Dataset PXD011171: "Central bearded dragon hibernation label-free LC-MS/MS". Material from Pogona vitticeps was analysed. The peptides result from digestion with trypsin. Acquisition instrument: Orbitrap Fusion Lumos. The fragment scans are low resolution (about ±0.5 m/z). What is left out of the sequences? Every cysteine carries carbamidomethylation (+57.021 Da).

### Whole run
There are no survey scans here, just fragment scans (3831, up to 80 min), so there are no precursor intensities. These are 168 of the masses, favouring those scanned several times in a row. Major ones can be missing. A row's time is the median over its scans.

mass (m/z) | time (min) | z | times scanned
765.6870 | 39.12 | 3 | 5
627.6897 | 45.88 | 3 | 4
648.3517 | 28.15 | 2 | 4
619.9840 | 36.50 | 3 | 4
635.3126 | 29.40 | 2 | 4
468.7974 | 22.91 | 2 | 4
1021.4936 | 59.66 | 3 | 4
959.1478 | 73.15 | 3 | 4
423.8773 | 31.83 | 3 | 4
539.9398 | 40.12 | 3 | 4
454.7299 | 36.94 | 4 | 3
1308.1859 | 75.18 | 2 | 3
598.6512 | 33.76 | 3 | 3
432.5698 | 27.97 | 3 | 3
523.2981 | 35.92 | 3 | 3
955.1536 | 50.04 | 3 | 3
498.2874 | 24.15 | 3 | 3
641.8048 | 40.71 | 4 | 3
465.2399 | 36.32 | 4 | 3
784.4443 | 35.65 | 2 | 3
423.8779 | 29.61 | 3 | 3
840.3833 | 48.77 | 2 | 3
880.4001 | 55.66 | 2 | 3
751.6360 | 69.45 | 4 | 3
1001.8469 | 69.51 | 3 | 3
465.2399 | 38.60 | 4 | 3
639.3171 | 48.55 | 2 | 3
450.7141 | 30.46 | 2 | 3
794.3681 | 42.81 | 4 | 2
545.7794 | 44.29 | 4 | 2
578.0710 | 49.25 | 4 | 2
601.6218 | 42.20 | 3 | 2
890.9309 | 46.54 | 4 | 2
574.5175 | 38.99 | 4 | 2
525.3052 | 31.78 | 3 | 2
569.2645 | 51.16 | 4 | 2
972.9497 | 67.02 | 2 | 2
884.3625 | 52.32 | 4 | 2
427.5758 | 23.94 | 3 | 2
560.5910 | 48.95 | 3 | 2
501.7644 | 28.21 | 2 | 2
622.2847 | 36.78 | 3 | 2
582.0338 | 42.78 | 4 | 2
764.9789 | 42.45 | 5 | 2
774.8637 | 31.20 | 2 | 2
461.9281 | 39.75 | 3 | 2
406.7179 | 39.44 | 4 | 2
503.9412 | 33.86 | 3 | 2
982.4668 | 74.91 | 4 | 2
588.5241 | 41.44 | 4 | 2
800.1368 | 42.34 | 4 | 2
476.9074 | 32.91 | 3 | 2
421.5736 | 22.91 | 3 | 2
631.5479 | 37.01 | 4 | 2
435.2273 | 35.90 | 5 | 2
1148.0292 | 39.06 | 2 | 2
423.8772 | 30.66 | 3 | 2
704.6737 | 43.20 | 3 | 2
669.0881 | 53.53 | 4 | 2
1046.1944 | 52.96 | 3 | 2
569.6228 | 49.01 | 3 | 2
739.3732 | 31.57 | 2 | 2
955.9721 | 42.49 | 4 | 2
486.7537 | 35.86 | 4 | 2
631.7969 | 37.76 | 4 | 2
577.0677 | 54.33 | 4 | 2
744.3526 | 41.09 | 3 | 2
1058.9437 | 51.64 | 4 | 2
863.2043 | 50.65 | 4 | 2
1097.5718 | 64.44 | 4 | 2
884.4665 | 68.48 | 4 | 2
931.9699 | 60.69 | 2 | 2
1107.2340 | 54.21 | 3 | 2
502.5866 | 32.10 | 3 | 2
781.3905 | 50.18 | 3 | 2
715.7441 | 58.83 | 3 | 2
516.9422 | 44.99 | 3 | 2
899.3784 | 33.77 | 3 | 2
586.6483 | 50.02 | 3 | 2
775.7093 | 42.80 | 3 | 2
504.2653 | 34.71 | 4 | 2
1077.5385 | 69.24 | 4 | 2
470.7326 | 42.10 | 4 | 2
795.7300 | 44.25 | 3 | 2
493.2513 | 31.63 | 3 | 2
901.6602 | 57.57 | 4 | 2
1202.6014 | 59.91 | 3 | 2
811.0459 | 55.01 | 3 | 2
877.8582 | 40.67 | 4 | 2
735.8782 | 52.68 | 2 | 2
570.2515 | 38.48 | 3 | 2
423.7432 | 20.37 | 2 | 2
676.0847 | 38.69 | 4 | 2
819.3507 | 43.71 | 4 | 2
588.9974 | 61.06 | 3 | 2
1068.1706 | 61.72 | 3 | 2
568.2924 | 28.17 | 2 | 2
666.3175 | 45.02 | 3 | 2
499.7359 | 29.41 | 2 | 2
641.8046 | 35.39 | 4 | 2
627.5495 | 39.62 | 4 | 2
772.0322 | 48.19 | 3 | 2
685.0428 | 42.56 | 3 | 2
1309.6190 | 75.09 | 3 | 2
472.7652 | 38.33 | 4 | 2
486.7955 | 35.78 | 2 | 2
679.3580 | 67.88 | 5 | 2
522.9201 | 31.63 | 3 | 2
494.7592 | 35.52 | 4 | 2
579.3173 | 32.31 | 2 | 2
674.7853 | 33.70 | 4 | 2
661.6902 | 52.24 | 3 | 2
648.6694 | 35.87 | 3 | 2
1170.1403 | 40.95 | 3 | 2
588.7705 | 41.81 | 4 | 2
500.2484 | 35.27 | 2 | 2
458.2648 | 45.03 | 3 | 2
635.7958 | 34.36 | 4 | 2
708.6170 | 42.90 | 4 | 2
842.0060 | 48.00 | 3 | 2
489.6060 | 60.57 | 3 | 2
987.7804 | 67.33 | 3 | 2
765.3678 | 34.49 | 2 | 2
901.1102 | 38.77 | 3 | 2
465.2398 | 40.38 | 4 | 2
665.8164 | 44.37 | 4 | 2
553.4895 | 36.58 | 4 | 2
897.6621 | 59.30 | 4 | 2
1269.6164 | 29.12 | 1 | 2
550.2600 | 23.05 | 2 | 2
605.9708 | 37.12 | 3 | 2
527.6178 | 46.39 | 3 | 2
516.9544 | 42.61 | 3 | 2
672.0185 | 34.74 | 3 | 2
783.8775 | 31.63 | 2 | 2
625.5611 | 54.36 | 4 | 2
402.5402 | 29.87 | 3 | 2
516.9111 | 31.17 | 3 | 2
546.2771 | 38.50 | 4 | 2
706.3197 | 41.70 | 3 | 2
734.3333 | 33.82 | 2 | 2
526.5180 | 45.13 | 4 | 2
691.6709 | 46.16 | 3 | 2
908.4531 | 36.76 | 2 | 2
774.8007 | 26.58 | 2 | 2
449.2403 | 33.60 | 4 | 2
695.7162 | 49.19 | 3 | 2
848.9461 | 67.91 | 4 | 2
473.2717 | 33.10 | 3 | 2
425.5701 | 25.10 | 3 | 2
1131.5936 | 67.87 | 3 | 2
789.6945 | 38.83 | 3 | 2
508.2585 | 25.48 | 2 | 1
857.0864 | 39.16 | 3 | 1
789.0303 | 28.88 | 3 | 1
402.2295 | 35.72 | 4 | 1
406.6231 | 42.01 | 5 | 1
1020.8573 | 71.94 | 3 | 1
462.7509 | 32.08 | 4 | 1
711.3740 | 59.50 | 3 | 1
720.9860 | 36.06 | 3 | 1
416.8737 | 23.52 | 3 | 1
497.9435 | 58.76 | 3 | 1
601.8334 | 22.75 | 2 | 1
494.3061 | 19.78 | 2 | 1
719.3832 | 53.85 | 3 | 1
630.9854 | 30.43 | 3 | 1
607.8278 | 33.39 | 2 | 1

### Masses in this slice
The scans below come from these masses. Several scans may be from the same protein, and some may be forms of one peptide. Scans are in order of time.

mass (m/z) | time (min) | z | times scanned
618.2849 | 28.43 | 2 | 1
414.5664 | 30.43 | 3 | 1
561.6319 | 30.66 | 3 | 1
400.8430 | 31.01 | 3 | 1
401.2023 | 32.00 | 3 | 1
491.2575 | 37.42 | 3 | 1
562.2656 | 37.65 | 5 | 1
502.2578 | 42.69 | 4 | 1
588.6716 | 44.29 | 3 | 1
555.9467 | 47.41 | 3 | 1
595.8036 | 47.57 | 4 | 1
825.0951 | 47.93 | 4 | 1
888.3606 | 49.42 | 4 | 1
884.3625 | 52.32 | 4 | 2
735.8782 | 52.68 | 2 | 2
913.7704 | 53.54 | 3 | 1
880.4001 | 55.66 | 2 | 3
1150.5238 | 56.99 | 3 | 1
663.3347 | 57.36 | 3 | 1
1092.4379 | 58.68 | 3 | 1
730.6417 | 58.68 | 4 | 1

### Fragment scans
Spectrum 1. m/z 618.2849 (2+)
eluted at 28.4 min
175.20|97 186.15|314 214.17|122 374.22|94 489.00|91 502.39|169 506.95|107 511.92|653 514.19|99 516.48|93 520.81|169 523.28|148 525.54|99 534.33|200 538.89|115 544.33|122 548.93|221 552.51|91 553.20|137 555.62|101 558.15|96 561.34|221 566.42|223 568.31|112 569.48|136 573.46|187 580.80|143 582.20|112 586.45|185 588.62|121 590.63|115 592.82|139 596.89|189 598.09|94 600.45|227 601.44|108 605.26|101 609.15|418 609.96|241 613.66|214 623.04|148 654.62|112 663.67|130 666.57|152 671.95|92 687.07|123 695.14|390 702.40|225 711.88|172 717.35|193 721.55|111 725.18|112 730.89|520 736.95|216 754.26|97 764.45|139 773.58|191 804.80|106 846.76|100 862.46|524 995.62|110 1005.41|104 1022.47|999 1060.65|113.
Proposed sequence: NVCCEAAQKR
Confidence: 99%
Could also be: n/a
Explained peaks: 175.20 (y1), 502.39 (y4), 573.46 (y5), 702.40 (y6), 862.46 (y7), 1022.47 (y8), 511.92 (y8^2+), 561.34 (y9^2+), 214.17 (b2), 374.22 (b3), 534.33 (b4), 186.15 (a2), 609.15 (parent-H2O^2+)

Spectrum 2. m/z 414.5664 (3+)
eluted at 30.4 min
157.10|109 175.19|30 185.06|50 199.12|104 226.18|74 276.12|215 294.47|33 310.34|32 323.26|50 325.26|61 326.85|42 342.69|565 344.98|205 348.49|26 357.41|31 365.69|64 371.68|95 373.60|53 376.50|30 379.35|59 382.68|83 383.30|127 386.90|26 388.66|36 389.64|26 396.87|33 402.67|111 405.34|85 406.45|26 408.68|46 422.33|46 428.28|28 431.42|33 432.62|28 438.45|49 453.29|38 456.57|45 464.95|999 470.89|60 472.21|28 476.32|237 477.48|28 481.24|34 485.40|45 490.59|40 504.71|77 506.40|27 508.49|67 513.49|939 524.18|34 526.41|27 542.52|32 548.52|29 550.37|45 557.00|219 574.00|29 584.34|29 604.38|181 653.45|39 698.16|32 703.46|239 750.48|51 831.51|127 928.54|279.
Proposed sequence: [+42.0106]-SSPPKVKAETR
Confidence: 99%
Could also be: n/a
Explained peaks: 175.19 (y1), 276.12 (y2), 405.34 (y3), 476.32 (y4), 604.38 (y5), 703.46 (y6), 831.51 (y7), 928.54 (y8), 464.95 (y8^2+), 513.49 (y9^2+), 342.69 (y9^3+), 557.00 (y10^2+), 371.68 (y10^3+), 157.10 (y1-H2O), 199.12 (b2-H2O), 383.30 (a4 or b7^2+), 406.45 (y3 M+1), 477.48 (y4 M+1)

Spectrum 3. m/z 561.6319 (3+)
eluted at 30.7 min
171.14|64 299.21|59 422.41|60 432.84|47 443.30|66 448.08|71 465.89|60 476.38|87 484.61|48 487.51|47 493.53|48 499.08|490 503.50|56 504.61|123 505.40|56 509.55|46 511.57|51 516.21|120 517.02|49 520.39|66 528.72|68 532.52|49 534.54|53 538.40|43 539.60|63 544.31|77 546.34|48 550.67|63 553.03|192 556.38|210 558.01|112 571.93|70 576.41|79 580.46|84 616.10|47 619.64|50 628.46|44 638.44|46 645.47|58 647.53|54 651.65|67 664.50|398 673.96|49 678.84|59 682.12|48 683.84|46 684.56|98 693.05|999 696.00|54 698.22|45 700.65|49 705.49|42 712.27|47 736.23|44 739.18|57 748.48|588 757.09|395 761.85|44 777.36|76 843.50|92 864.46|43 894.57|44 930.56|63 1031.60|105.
Proposed sequence: GIQGPAQTSPKDEAKR
Confidence: 99%
Could also be: n/a
Explained peaks: 843.50 (y7), 930.56 (y8), 465.89 (y8^2+), 1031.60 (y9), 516.21 (y9^2+), 580.46 (y10^2+), 616.10 (y11^2+), 664.50 (y12^2+), 693.05 (y13^2+), 757.09 (y14^2+), 171.14 (b2), 299.21 (b3), 499.08 (y14-H2O^3+)

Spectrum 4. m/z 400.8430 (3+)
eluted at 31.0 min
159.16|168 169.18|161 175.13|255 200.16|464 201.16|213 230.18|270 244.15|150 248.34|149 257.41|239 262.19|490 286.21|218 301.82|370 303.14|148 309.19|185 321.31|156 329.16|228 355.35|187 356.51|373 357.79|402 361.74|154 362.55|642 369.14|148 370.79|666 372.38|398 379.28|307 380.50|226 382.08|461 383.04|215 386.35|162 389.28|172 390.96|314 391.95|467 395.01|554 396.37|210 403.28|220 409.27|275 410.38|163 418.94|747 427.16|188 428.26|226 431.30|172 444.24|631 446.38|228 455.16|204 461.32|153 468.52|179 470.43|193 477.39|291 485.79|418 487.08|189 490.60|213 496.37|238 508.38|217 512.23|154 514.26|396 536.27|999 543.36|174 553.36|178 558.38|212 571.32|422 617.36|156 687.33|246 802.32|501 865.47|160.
Proposed sequence: DGRDWGDHSR
Confidence: 99%
Could also be: n/a
Explained peaks: 175.13 (y1), 262.19 (y2), 200.16 (y3^2+), 514.26 (y4), 571.32 (y5), 286.21 (y5^2+), 379.28 (y6^2+), 543.36 (y9^2+), 362.55 (y9^3+), 329.16 (b3), 444.24 (b4), 687.33 (b6), 802.32 (b7), 470.43 (b8^2+), 244.15 (y2-H2O), 427.16 (b4-NH3), 395.01 (parent-H2O^3+), 159.16 (immonium W)

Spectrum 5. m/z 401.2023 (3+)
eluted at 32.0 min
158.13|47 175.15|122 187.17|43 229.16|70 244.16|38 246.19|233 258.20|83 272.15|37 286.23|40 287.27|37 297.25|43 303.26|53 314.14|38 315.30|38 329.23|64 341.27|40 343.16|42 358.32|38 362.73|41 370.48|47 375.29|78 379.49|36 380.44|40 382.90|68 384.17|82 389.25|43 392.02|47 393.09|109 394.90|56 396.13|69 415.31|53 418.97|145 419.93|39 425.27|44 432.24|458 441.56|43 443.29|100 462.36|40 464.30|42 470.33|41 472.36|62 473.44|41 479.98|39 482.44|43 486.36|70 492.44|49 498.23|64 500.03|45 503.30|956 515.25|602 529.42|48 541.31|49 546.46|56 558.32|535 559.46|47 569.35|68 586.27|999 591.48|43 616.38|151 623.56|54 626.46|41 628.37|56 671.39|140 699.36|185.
Proposed sequence: REDNALAGEAR
Confidence: 99%
Could also be: n/a
Explained peaks: 175.15 (y1), 246.19 (y2), 375.29 (y3), 432.24 (y4), 503.30 (y5), 616.38 (y6), 286.23 (b2), 515.25 (b4), 586.27 (b5), 699.36 (b6), 384.17 (b3-NH3), 498.23 (b4-NH3), 671.39 (a6), 258.20 (a2 or b4^2+)

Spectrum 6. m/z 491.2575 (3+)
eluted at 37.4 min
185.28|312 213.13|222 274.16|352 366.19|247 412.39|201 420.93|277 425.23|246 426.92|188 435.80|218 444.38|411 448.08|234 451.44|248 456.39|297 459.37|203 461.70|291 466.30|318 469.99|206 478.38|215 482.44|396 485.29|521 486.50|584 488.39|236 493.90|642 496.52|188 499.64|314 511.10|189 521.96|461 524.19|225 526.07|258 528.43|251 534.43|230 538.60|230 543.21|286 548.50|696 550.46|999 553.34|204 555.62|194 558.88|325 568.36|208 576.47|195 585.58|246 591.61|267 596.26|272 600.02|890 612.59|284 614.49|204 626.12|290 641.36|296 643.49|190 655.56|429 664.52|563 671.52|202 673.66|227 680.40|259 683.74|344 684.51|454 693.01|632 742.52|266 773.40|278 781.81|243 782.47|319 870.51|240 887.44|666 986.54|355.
Proposed sequence: SGEVLVNMKEHTK
Confidence: 99%
Could also be: n/a
Explained peaks: 773.40 (y6), 887.44 (y7), 444.38 (y7^2+), 986.54 (y8), 493.90 (y8^2+), 550.46 (y9^2+), 600.02 (y10^2+), 664.52 (y11^2+), 693.01 (y12^2+), 274.16 (b3), 485.29 (parent-H2O^3+)

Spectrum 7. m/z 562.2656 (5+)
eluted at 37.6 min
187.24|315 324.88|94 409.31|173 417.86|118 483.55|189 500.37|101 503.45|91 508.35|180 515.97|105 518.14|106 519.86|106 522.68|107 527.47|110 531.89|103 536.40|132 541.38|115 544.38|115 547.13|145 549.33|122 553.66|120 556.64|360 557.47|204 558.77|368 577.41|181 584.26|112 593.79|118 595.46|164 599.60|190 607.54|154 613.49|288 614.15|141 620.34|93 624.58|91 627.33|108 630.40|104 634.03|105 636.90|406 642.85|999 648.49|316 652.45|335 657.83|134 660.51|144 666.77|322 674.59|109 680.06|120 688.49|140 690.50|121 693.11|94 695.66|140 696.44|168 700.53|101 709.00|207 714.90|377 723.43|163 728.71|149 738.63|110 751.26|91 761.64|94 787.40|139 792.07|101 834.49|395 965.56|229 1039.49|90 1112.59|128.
Proposed sequence: TVHAVSAGSCSNHNCLFMGEGSKKTK
Confidence: 99%
Could also be: n/a
Explained peaks: 648.49 (y6), 834.49 (y8), 417.86 (y8^2+), 965.56 (y9), 483.55 (y9^2+), 1112.59 (y10), 666.77 (y17^3+), 714.90 (y19^3+), 409.31 (b4), 508.35 (b5), 595.46 (b6), 723.43 (b8), 792.07 (b15^2+), 577.41 (b6-H2O), 1039.49 (b11-H2O), 324.88 (y6^2+ or b7-H2O^2+), 613.49 (y11^2+ or y16^3+), 558.77 (parent-H2O^5+)

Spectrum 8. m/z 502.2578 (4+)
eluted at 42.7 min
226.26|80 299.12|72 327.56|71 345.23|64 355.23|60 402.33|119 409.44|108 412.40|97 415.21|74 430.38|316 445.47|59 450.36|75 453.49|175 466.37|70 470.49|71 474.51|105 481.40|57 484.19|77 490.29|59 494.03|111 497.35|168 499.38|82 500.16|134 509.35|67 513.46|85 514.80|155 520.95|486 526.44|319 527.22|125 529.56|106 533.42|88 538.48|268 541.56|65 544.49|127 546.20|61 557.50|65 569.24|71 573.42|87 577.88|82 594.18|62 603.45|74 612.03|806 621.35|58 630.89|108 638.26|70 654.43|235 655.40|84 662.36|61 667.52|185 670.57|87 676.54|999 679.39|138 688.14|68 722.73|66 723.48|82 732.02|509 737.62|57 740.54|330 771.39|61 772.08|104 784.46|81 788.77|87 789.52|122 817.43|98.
Proposed sequence: KTTVPQEFQREEMVQR
Confidence: 99%
Could also be: n/a
Explained peaks: 402.33 (y3), 533.42 (y4), 662.36 (y5), 474.51 (y7^2+), 538.48 (y8^2+), 612.03 (y9^2+), 676.54 (y10^2+), 740.54 (y11^2+), 526.44 (y12^3+), 430.38 (b4), 784.46 (b7), 466.37 (b8^2+), 737.62 (b12^2+), 412.40 (b4-H2O), 509.35 (b5-H2O)

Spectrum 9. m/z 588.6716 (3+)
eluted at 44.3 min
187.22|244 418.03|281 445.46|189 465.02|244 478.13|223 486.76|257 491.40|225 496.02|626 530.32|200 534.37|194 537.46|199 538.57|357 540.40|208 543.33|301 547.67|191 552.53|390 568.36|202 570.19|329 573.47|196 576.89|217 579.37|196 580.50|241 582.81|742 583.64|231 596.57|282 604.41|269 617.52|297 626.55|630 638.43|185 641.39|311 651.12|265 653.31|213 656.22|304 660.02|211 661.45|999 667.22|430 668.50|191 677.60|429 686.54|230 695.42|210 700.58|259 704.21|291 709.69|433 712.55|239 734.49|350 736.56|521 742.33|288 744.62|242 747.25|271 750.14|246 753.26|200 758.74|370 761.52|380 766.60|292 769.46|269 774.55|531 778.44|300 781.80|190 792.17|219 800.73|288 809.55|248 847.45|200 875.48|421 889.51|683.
Proposed sequence: FTLREGGKTIGTGVVTK
Confidence: 99%
Could also be: n/a
Explained peaks: 604.41 (y6), 661.45 (y7), 774.55 (y8), 875.48 (y9), 758.74 (y15^2+), 704.21 (b6), 761.52 (b7), 889.51 (b8), 445.46 (b8^2+), 496.02 (b9^2+), 552.53 (b10^2+), 660.02 (b13^2+), 709.69 (b14^2+), 700.58 (b14-H2O^2+), 582.81 (parent-H2O^3+)

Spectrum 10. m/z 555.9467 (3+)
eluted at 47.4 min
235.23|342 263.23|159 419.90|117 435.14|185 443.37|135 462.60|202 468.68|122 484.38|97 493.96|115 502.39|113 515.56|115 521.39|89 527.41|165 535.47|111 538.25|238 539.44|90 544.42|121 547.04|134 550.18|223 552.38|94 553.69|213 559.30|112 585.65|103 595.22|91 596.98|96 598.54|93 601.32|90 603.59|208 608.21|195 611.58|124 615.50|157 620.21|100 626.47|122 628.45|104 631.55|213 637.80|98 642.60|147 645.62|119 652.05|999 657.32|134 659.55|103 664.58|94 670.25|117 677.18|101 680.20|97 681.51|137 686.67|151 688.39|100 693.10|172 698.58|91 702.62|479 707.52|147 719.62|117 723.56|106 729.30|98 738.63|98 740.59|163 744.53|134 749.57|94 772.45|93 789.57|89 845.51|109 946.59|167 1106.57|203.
Proposed sequence: DFTPVCTTELGRAAK
Confidence: 99%
Could also be: n/a
Explained peaks: 502.39 (y5), 615.50 (y6), 744.53 (y7), 845.51 (y8), 946.59 (y9), 1106.57 (y10), 603.59 (y11^2+), 652.05 (y12^2+), 702.62 (y13^2+), 263.23 (b2), 611.58 (b11^2+), 484.38 (y5-H2O), 235.23 (a2), 550.18 (parent-H2O^3+)

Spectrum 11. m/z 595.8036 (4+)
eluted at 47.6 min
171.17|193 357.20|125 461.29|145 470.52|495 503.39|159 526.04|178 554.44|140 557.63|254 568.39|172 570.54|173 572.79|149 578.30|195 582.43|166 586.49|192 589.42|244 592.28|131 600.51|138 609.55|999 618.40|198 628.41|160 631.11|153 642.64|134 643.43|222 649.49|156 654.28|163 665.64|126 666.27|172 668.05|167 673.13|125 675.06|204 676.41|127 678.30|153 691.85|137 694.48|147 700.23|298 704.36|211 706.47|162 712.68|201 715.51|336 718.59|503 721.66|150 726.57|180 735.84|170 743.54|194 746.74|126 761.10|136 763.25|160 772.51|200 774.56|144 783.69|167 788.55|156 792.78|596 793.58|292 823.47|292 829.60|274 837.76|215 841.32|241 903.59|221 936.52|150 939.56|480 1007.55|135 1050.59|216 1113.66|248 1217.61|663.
Proposed sequence: VKPHLMSQEIPDDWDKQSVK
Confidence: 99%
Could also be: n/a
Explained peaks: 461.29 (y4), 589.42 (y5), 704.36 (y6), 503.39 (y8^2+), 1217.61 (y10), 609.55 (y10^2+), 718.59 (y18^3+), 706.47 (b6), 1050.59 (b9), 526.04 (b9^2+), 582.43 (b10^2+), 631.11 (b11^2+), 903.59 (y15^2+ or b8-H2O)

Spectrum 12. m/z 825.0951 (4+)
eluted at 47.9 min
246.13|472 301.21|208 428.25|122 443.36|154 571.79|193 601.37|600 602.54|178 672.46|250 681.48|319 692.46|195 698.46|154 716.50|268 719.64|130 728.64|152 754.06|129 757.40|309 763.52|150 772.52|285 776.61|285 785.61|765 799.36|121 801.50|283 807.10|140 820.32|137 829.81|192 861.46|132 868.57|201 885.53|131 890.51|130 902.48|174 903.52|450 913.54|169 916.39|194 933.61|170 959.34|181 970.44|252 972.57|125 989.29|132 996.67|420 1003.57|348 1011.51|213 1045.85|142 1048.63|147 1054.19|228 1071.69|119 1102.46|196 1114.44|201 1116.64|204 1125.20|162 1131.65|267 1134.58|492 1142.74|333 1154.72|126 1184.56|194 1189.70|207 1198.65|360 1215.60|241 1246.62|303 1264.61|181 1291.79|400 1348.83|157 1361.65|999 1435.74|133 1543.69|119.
Proposed sequence: CLSNKLWECDGEFDCHDQSDEAPKNSR
Confidence: 99%
Could also be: n/a
Explained peaks: 601.37 (y5), 301.21 (y5^2+), 672.46 (y6), 801.50 (y7), 916.39 (y8), 1003.57 (y9), 1131.65 (y10), 1246.62 (y11), 692.46 (y12^2+), 1543.69 (y13), 772.52 (y13^2+), 829.81 (y14^2+), 903.52 (y15^2+), 996.67 (y17^2+), 1054.19 (y18^2+), 1198.65 (y20^2+), 1291.79 (y21^2+), 861.46 (y21^3+), 716.50 (b6), 902.48 (b7), 763.52 (y13-H2O^2+), 1125.20 (y19-H2O^2+), 1189.70 (y20-H2O^2+), 698.46 (b6-H2O), 885.53 (b7-NH3), 246.13 (a2), 602.54 (y5 M+1)

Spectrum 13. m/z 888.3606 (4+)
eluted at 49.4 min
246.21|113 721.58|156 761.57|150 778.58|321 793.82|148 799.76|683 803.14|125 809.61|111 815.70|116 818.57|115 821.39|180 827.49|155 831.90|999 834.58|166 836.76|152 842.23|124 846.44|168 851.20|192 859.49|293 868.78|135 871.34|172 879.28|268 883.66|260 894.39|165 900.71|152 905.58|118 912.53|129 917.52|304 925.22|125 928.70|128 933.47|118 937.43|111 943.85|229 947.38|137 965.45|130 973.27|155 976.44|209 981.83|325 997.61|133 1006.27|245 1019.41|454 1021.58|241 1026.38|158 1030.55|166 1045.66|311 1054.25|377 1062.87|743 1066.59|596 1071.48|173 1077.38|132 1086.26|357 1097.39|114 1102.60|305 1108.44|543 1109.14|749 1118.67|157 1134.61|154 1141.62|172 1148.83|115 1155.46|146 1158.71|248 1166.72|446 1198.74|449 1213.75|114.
Proposed sequence: CLCFSDENEPQCCM[+15.9949]M[+15.9949]DNWRPCQPLKSR
Confidence: 90%
Could also be: n/a
Explained peaks: 1141.62 (y9), 721.58 (y11^2+), 1006.27 (y15^2+), 1086.26 (y16^2+), 1198.74 (y18^2+), 799.76 (y18^3+), 1026.38 (b8), 1155.46 (b9), 851.20 (b13^2+), 1097.39 (b25^3+), 894.39 (b7-H2O), 246.21 (a2)

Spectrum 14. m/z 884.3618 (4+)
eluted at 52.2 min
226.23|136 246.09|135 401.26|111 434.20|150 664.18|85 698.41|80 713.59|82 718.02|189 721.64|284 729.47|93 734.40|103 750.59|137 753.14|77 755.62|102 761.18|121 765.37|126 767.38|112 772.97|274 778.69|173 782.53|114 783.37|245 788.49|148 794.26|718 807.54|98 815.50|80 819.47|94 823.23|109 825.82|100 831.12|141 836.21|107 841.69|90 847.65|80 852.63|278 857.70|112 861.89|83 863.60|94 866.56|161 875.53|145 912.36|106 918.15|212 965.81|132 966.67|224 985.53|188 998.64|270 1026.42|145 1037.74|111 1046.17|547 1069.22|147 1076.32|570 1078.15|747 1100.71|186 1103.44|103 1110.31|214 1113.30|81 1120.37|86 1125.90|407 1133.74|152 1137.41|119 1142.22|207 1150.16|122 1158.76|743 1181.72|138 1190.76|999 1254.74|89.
Against scan 13, the neutral mass is about 16.00 Da lighter. Shared peaks include scan 13's b8 and y11^2+. Moved by the same mass, divided by the ion's charge: scan 13's y16^2+ to 1078.15, y18^2+ to 1190.76, y18^3+ to 794.26.
Proposed sequence: CLCFSDENEPQCCMM[+15.9949]DNWRPCQPLKSR
Confidence: 75%
Could also be: CLCFSDENEPQCCM[+15.9949]MDNWRPCQPLKSR 20%
Localization is not certain.
Explained peaks (best match): 985.53 (y8), 721.64 (y11^2+), 852.63 (y13^2+), 1078.15 (y16^2+), 1142.22 (y17^2+), 1190.76 (y18^2+), 794.26 (y18^3+), 1125.90 (y26^3+), 434.20 (b3), 783.37 (b6), 912.36 (b7), 1026.42 (b8), 765.37 (b6-H2O), 1137.41 (b9-H2O), 246.09 (a2), 918.15 (y14^2+ or y21^3+)

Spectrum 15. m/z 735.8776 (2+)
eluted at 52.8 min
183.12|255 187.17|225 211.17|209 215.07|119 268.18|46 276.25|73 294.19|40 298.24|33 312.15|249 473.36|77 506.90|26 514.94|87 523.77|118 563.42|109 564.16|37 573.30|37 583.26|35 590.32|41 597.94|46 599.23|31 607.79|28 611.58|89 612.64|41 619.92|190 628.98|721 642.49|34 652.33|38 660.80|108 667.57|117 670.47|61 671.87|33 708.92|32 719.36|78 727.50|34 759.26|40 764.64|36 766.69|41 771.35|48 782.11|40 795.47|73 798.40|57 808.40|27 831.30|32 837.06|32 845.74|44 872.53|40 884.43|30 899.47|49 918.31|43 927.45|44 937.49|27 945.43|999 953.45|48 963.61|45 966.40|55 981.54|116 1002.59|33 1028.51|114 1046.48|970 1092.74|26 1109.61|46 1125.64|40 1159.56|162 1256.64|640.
Proposed sequence: TLPITPEEQWKE
Confidence: 99%
Could also be: n/a
Explained peaks: 276.25 (y2), 590.32 (y4), 719.36 (y5), 945.43 (y7), 473.36 (y7^2+), 1046.48 (y8), 523.77 (y8^2+), 1159.56 (y9), 1256.64 (y10), 628.98 (y10^2+), 215.07 (b2), 312.15 (b3), 573.30 (y4-NH3), 831.30 (y6-NH3), 927.45 (y7-H2O), 1028.51 (y8-H2O), 514.94 (y8-H2O^2+), 619.92 (y10-H2O^2+), 294.19 (b3-H2O), 187.17 (a2), 981.54 (a9)

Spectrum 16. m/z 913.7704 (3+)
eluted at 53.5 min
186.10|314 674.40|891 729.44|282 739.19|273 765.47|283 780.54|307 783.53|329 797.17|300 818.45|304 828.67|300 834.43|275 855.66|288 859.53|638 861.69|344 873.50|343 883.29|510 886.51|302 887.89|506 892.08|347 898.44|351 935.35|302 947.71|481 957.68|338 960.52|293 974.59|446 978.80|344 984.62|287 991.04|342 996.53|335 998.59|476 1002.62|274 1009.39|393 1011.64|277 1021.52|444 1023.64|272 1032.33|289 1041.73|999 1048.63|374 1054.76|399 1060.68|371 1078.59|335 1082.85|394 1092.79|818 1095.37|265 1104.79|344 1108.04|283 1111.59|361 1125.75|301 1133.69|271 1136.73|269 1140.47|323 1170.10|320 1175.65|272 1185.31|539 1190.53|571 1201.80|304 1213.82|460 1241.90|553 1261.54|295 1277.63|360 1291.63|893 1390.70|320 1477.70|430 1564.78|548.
Proposed sequence: GQAGGWTSTESLSSVTSEDGKPAFSPR
Confidence: 99%
Could also be: n/a
Explained peaks: 674.40 (y6), 859.53 (y8), 974.59 (y9), 1190.53 (y11), 1291.63 (y12), 1390.70 (y13), 1477.70 (y14), 739.19 (y14^2+), 1564.78 (y15), 947.71 (y18^2+), 1041.73 (y20^2+), 1185.31 (y22^2+), 1213.82 (y23^2+), 828.67 (y24^3+), 1277.63 (y25^2+), 186.10 (b2), 1175.65 (b12), 960.52 (b20-H2O^2+), 883.29 (y17^2+ or b18^2+)

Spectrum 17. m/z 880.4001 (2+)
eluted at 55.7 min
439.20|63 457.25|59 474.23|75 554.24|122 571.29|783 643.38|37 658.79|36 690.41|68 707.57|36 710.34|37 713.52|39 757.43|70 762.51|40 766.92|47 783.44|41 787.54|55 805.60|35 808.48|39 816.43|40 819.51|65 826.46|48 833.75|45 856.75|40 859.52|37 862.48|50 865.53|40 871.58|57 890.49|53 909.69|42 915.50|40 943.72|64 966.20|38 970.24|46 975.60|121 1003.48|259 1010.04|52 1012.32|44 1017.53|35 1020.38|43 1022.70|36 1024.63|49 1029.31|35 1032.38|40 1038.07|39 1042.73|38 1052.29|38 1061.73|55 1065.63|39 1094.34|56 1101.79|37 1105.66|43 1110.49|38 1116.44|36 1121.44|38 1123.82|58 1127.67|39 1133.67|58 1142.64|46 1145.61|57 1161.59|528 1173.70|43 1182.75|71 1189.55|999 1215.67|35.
Proposed sequence: FRAEADEALWPPEDN
Confidence: 90%
Could also be: n/a
Explained peaks: 474.23 (y4), 571.29 (y5), 757.43 (y6), 690.41 (b6), 819.51 (b7), 890.49 (b8), 1003.48 (b9), 1189.55 (b10), 457.25 (y4-NH3), 554.24 (y5-NH3), 862.48 (a8), 975.60 (a9), 1161.59 (a10)

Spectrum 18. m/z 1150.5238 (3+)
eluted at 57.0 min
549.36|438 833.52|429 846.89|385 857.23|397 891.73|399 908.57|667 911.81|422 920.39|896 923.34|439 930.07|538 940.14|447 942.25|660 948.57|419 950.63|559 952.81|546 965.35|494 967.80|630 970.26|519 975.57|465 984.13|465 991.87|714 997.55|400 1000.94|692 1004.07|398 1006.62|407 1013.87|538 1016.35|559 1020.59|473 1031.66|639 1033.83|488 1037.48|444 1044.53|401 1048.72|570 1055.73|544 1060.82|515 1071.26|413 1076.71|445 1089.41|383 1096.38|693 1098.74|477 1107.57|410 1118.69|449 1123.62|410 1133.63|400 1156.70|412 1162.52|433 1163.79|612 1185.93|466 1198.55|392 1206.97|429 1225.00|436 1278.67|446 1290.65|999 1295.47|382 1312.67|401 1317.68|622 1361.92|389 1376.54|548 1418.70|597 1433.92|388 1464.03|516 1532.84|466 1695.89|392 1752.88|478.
Proposed sequence: LGTEKCDDTSMSLQMGYNQGANQSGQVFGLGR
Confidence: 90%
Could also be: n/a
Explained peaks: 549.36 (y5), 833.52 (y8), 920.39 (y9), 1048.72 (y10), 1162.52 (y11), 1290.65 (y13), 1418.70 (y14), 1532.84 (y15), 1695.89 (y16), 1752.88 (y17), 1006.62 (y19^2+), 1020.59 (b9), 1107.57 (b10), 1016.35 (b18^2+)

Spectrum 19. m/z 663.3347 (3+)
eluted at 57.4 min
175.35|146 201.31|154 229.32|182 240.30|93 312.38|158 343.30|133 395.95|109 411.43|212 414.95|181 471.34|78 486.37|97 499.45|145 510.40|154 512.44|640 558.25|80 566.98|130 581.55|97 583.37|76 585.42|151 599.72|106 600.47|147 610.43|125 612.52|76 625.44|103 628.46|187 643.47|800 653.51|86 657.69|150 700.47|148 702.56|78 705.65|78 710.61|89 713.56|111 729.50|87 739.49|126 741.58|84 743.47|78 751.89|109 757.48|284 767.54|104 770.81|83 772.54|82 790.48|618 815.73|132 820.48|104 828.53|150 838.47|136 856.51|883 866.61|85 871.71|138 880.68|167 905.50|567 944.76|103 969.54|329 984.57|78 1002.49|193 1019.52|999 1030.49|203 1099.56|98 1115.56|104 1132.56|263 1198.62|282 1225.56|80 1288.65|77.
Proposed sequence: VEEKVDGVINDFMTVHR
Confidence: 99%
Could also be: n/a
Explained peaks: 175.35 (y1), 312.38 (y2), 411.43 (y3), 512.44 (y4), 643.47 (y5), 790.48 (y6), 395.95 (y6^2+), 905.50 (y7), 1019.52 (y8), 510.40 (y8^2+), 1132.56 (y9), 566.98 (y9^2+), 1288.65 (y11), 702.56 (y12^2+), 751.89 (y13^2+), 880.68 (y15^2+), 229.32 (b2), 486.37 (b4), 585.42 (b5), 700.47 (b6), 757.48 (b7), 856.51 (b8), 969.54 (b9), 1198.62 (b11), 625.44 (y5-H2O), 772.54 (y6-H2O), 1002.49 (y8-NH3), 871.71 (y15-H2O^2+), 201.31 (a2), 729.50 (a7), 657.69 (parent-H2O^3+)

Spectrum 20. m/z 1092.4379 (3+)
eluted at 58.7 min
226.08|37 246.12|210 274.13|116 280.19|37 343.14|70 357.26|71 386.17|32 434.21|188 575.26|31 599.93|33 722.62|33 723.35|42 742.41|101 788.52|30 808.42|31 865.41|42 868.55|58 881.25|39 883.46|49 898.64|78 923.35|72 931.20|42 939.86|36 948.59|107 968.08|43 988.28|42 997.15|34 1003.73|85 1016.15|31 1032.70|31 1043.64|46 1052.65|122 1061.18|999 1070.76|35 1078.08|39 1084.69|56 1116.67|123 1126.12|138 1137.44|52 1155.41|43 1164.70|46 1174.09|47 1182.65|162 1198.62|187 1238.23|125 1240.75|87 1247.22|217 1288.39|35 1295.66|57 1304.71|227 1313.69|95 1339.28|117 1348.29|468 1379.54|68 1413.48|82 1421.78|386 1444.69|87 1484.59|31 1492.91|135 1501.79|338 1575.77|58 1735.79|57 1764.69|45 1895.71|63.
Compared with scan 13, the neutral mass is about 275.12 Da lighter. Shared peaks include scan 13's b9. Shifted by that mass, divided by the ion's charge: scan 13's y15^2+ to 868.55 (y13^2+ here), y16^2+ to 948.59 (y14^2+ here), y18^2+ to 1061.18 (y16^2+ here).
Proposed sequence: CLCFSDENEPQCCMMDNWRPCQPLK
Confidence: 99%
Could also be: n/a
Explained peaks: 357.26 (y3), 742.41 (y6), 898.64 (y7), 1084.69 (y8), 1198.62 (y9), 599.93 (y9^2+), 1313.69 (y10), 1444.69 (y11), 1575.77 (y12), 788.52 (y12^2+), 1735.79 (y13), 868.55 (y13^2+), 1895.71 (y14), 948.59 (y14^2+), 1061.18 (y16^2+), 1182.65 (y18^2+), 1247.22 (y19^2+), 1304.71 (y20^2+), 1348.29 (y21^2+), 1421.78 (y22^2+), 1501.79 (y23^2+), 274.13 (b2), 434.21 (b3), 1155.41 (b9), 1003.73 (y15-H2O^2+), 1116.67 (y17-H2O^2+), 1238.23 (y19-H2O^2+), 1339.28 (y21-H2O^2+), 1137.44 (b9-H2O), 246.12 (a2)

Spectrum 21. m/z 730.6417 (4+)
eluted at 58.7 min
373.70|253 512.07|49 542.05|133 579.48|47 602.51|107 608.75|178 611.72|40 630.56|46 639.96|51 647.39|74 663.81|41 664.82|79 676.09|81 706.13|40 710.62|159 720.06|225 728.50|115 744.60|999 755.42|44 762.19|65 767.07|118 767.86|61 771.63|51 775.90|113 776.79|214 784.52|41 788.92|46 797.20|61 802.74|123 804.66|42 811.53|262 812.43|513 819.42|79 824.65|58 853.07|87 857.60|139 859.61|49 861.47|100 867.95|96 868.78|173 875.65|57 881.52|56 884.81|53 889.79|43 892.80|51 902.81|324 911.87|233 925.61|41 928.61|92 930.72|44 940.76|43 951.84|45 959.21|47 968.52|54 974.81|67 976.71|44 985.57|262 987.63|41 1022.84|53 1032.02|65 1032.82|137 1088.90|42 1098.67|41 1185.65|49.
Proposed sequence: ASGKPRPLTNQAESLAISLGALPPQSCR
Confidence: 90%
Could also be: n/a
Explained peaks: 647.39 (y5), 744.60 (y6), 857.60 (y7), 928.61 (y8), 985.57 (y9), 1098.67 (y10), 1022.84 (b10), 676.09 (b13^2+), 775.90 (b15^2+), 811.53 (b16^2+), 867.95 (b17^2+), 911.87 (b18^2+), 1088.90 (b22^2+), 710.62 (b14-H2O^2+), 767.07 (b15-H2O^2+), 802.74 (b16-H2O^2+)

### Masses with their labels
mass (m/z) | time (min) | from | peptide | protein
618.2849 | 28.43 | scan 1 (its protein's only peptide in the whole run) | NVCCEAAQKR | RPE (rests on one peptide)
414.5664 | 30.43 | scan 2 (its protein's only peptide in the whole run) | [+42.0106]-SSPPKVKAETR | DAP (rests on one peptide)
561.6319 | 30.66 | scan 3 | GIQGPAQTSPKDEAKR | NES
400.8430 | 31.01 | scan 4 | DGRDWGDHSR | Scaffold attachment factor B1-like isoform X1 (A0A6J0TMR0)
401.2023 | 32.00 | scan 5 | REDNALAGEAR | NES
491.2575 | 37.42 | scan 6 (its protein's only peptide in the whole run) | SGEVLVNMKEHTK | EIF3I (rests on one peptide)
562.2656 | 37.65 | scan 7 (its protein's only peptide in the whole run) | TVHAVSAGSCSNHNCLFMGEGSKKTK | NAD(P)(+)--arginine ADP-ribosyltransferase (A0A6J0UQT1) (rests on one peptide)
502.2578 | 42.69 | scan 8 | KTTVPQEFQREEMVQR | NES
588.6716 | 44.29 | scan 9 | FTLREGGKTIGTGVVTK | TUFM
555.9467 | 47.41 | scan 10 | DFTPVCTTELGRAAK | PRDX6
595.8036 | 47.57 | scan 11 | VKPHLMSQEIPDDWDKQSVK | P4HB
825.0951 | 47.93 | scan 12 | CLSNKLWECDGEFDCHDQSDEAPKNSR | LRP1
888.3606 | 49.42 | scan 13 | CLCFSDENEPQCCM[+15.9949]M[+15.9949]DNWRPCQPLKSR | Carbonic anhydrase (A0A6J0UUZ8)
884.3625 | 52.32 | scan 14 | CLCFSDENEPQCCMM[+15.9949]DNWRPCQPLKSR (site uncertain) | Carbonic anhydrase (A0A6J0UUZ8)
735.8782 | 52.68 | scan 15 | TLPITPEEQWKE | TUFM
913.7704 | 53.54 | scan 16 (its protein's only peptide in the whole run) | GQAGGWTSTESLSSVTSEDGKPAFSPR | KANK3 (rests on one peptide)
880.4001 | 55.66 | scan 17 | FRAEADEALWPPEDN | NES
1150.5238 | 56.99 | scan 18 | LGTEKCDDTSMSLQMGYNQGANQSGQVFGLGR | CNN2
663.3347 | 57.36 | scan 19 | VEEKVDGVINDFMTVHR | Phospholipase A2 inhibitor alpha-like protein (A0A6J0UB20)
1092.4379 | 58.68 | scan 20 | CLCFSDENEPQCCMMDNWRPCQPLK | Carbonic anhydrase (A0A6J0UUZ8)
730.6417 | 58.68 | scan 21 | ASGKPRPLTNQAESLAISLGALPPQSCR | NES

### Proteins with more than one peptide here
- Scans 3, 5, 8, 17 and 21: 5 peptides of Nestin (NES, A0A6J0U1R6). These scans cover residues 372-399, 898-908, 1855-1886 and 1957-1971 of its 1971 residues.
- Scans 9 and 15: 2 peptides of Elongation factor Tu (TUFM, A0ABM5GSM8). These scans cover residues 430-458 of its 458 residues.
- Scans 13, 14 and 20: 2 peptides of Carbonic anhydrase (LOC110086873, A0A6J0UUZ8). These scans cover residues 227-253 of its 260 residues.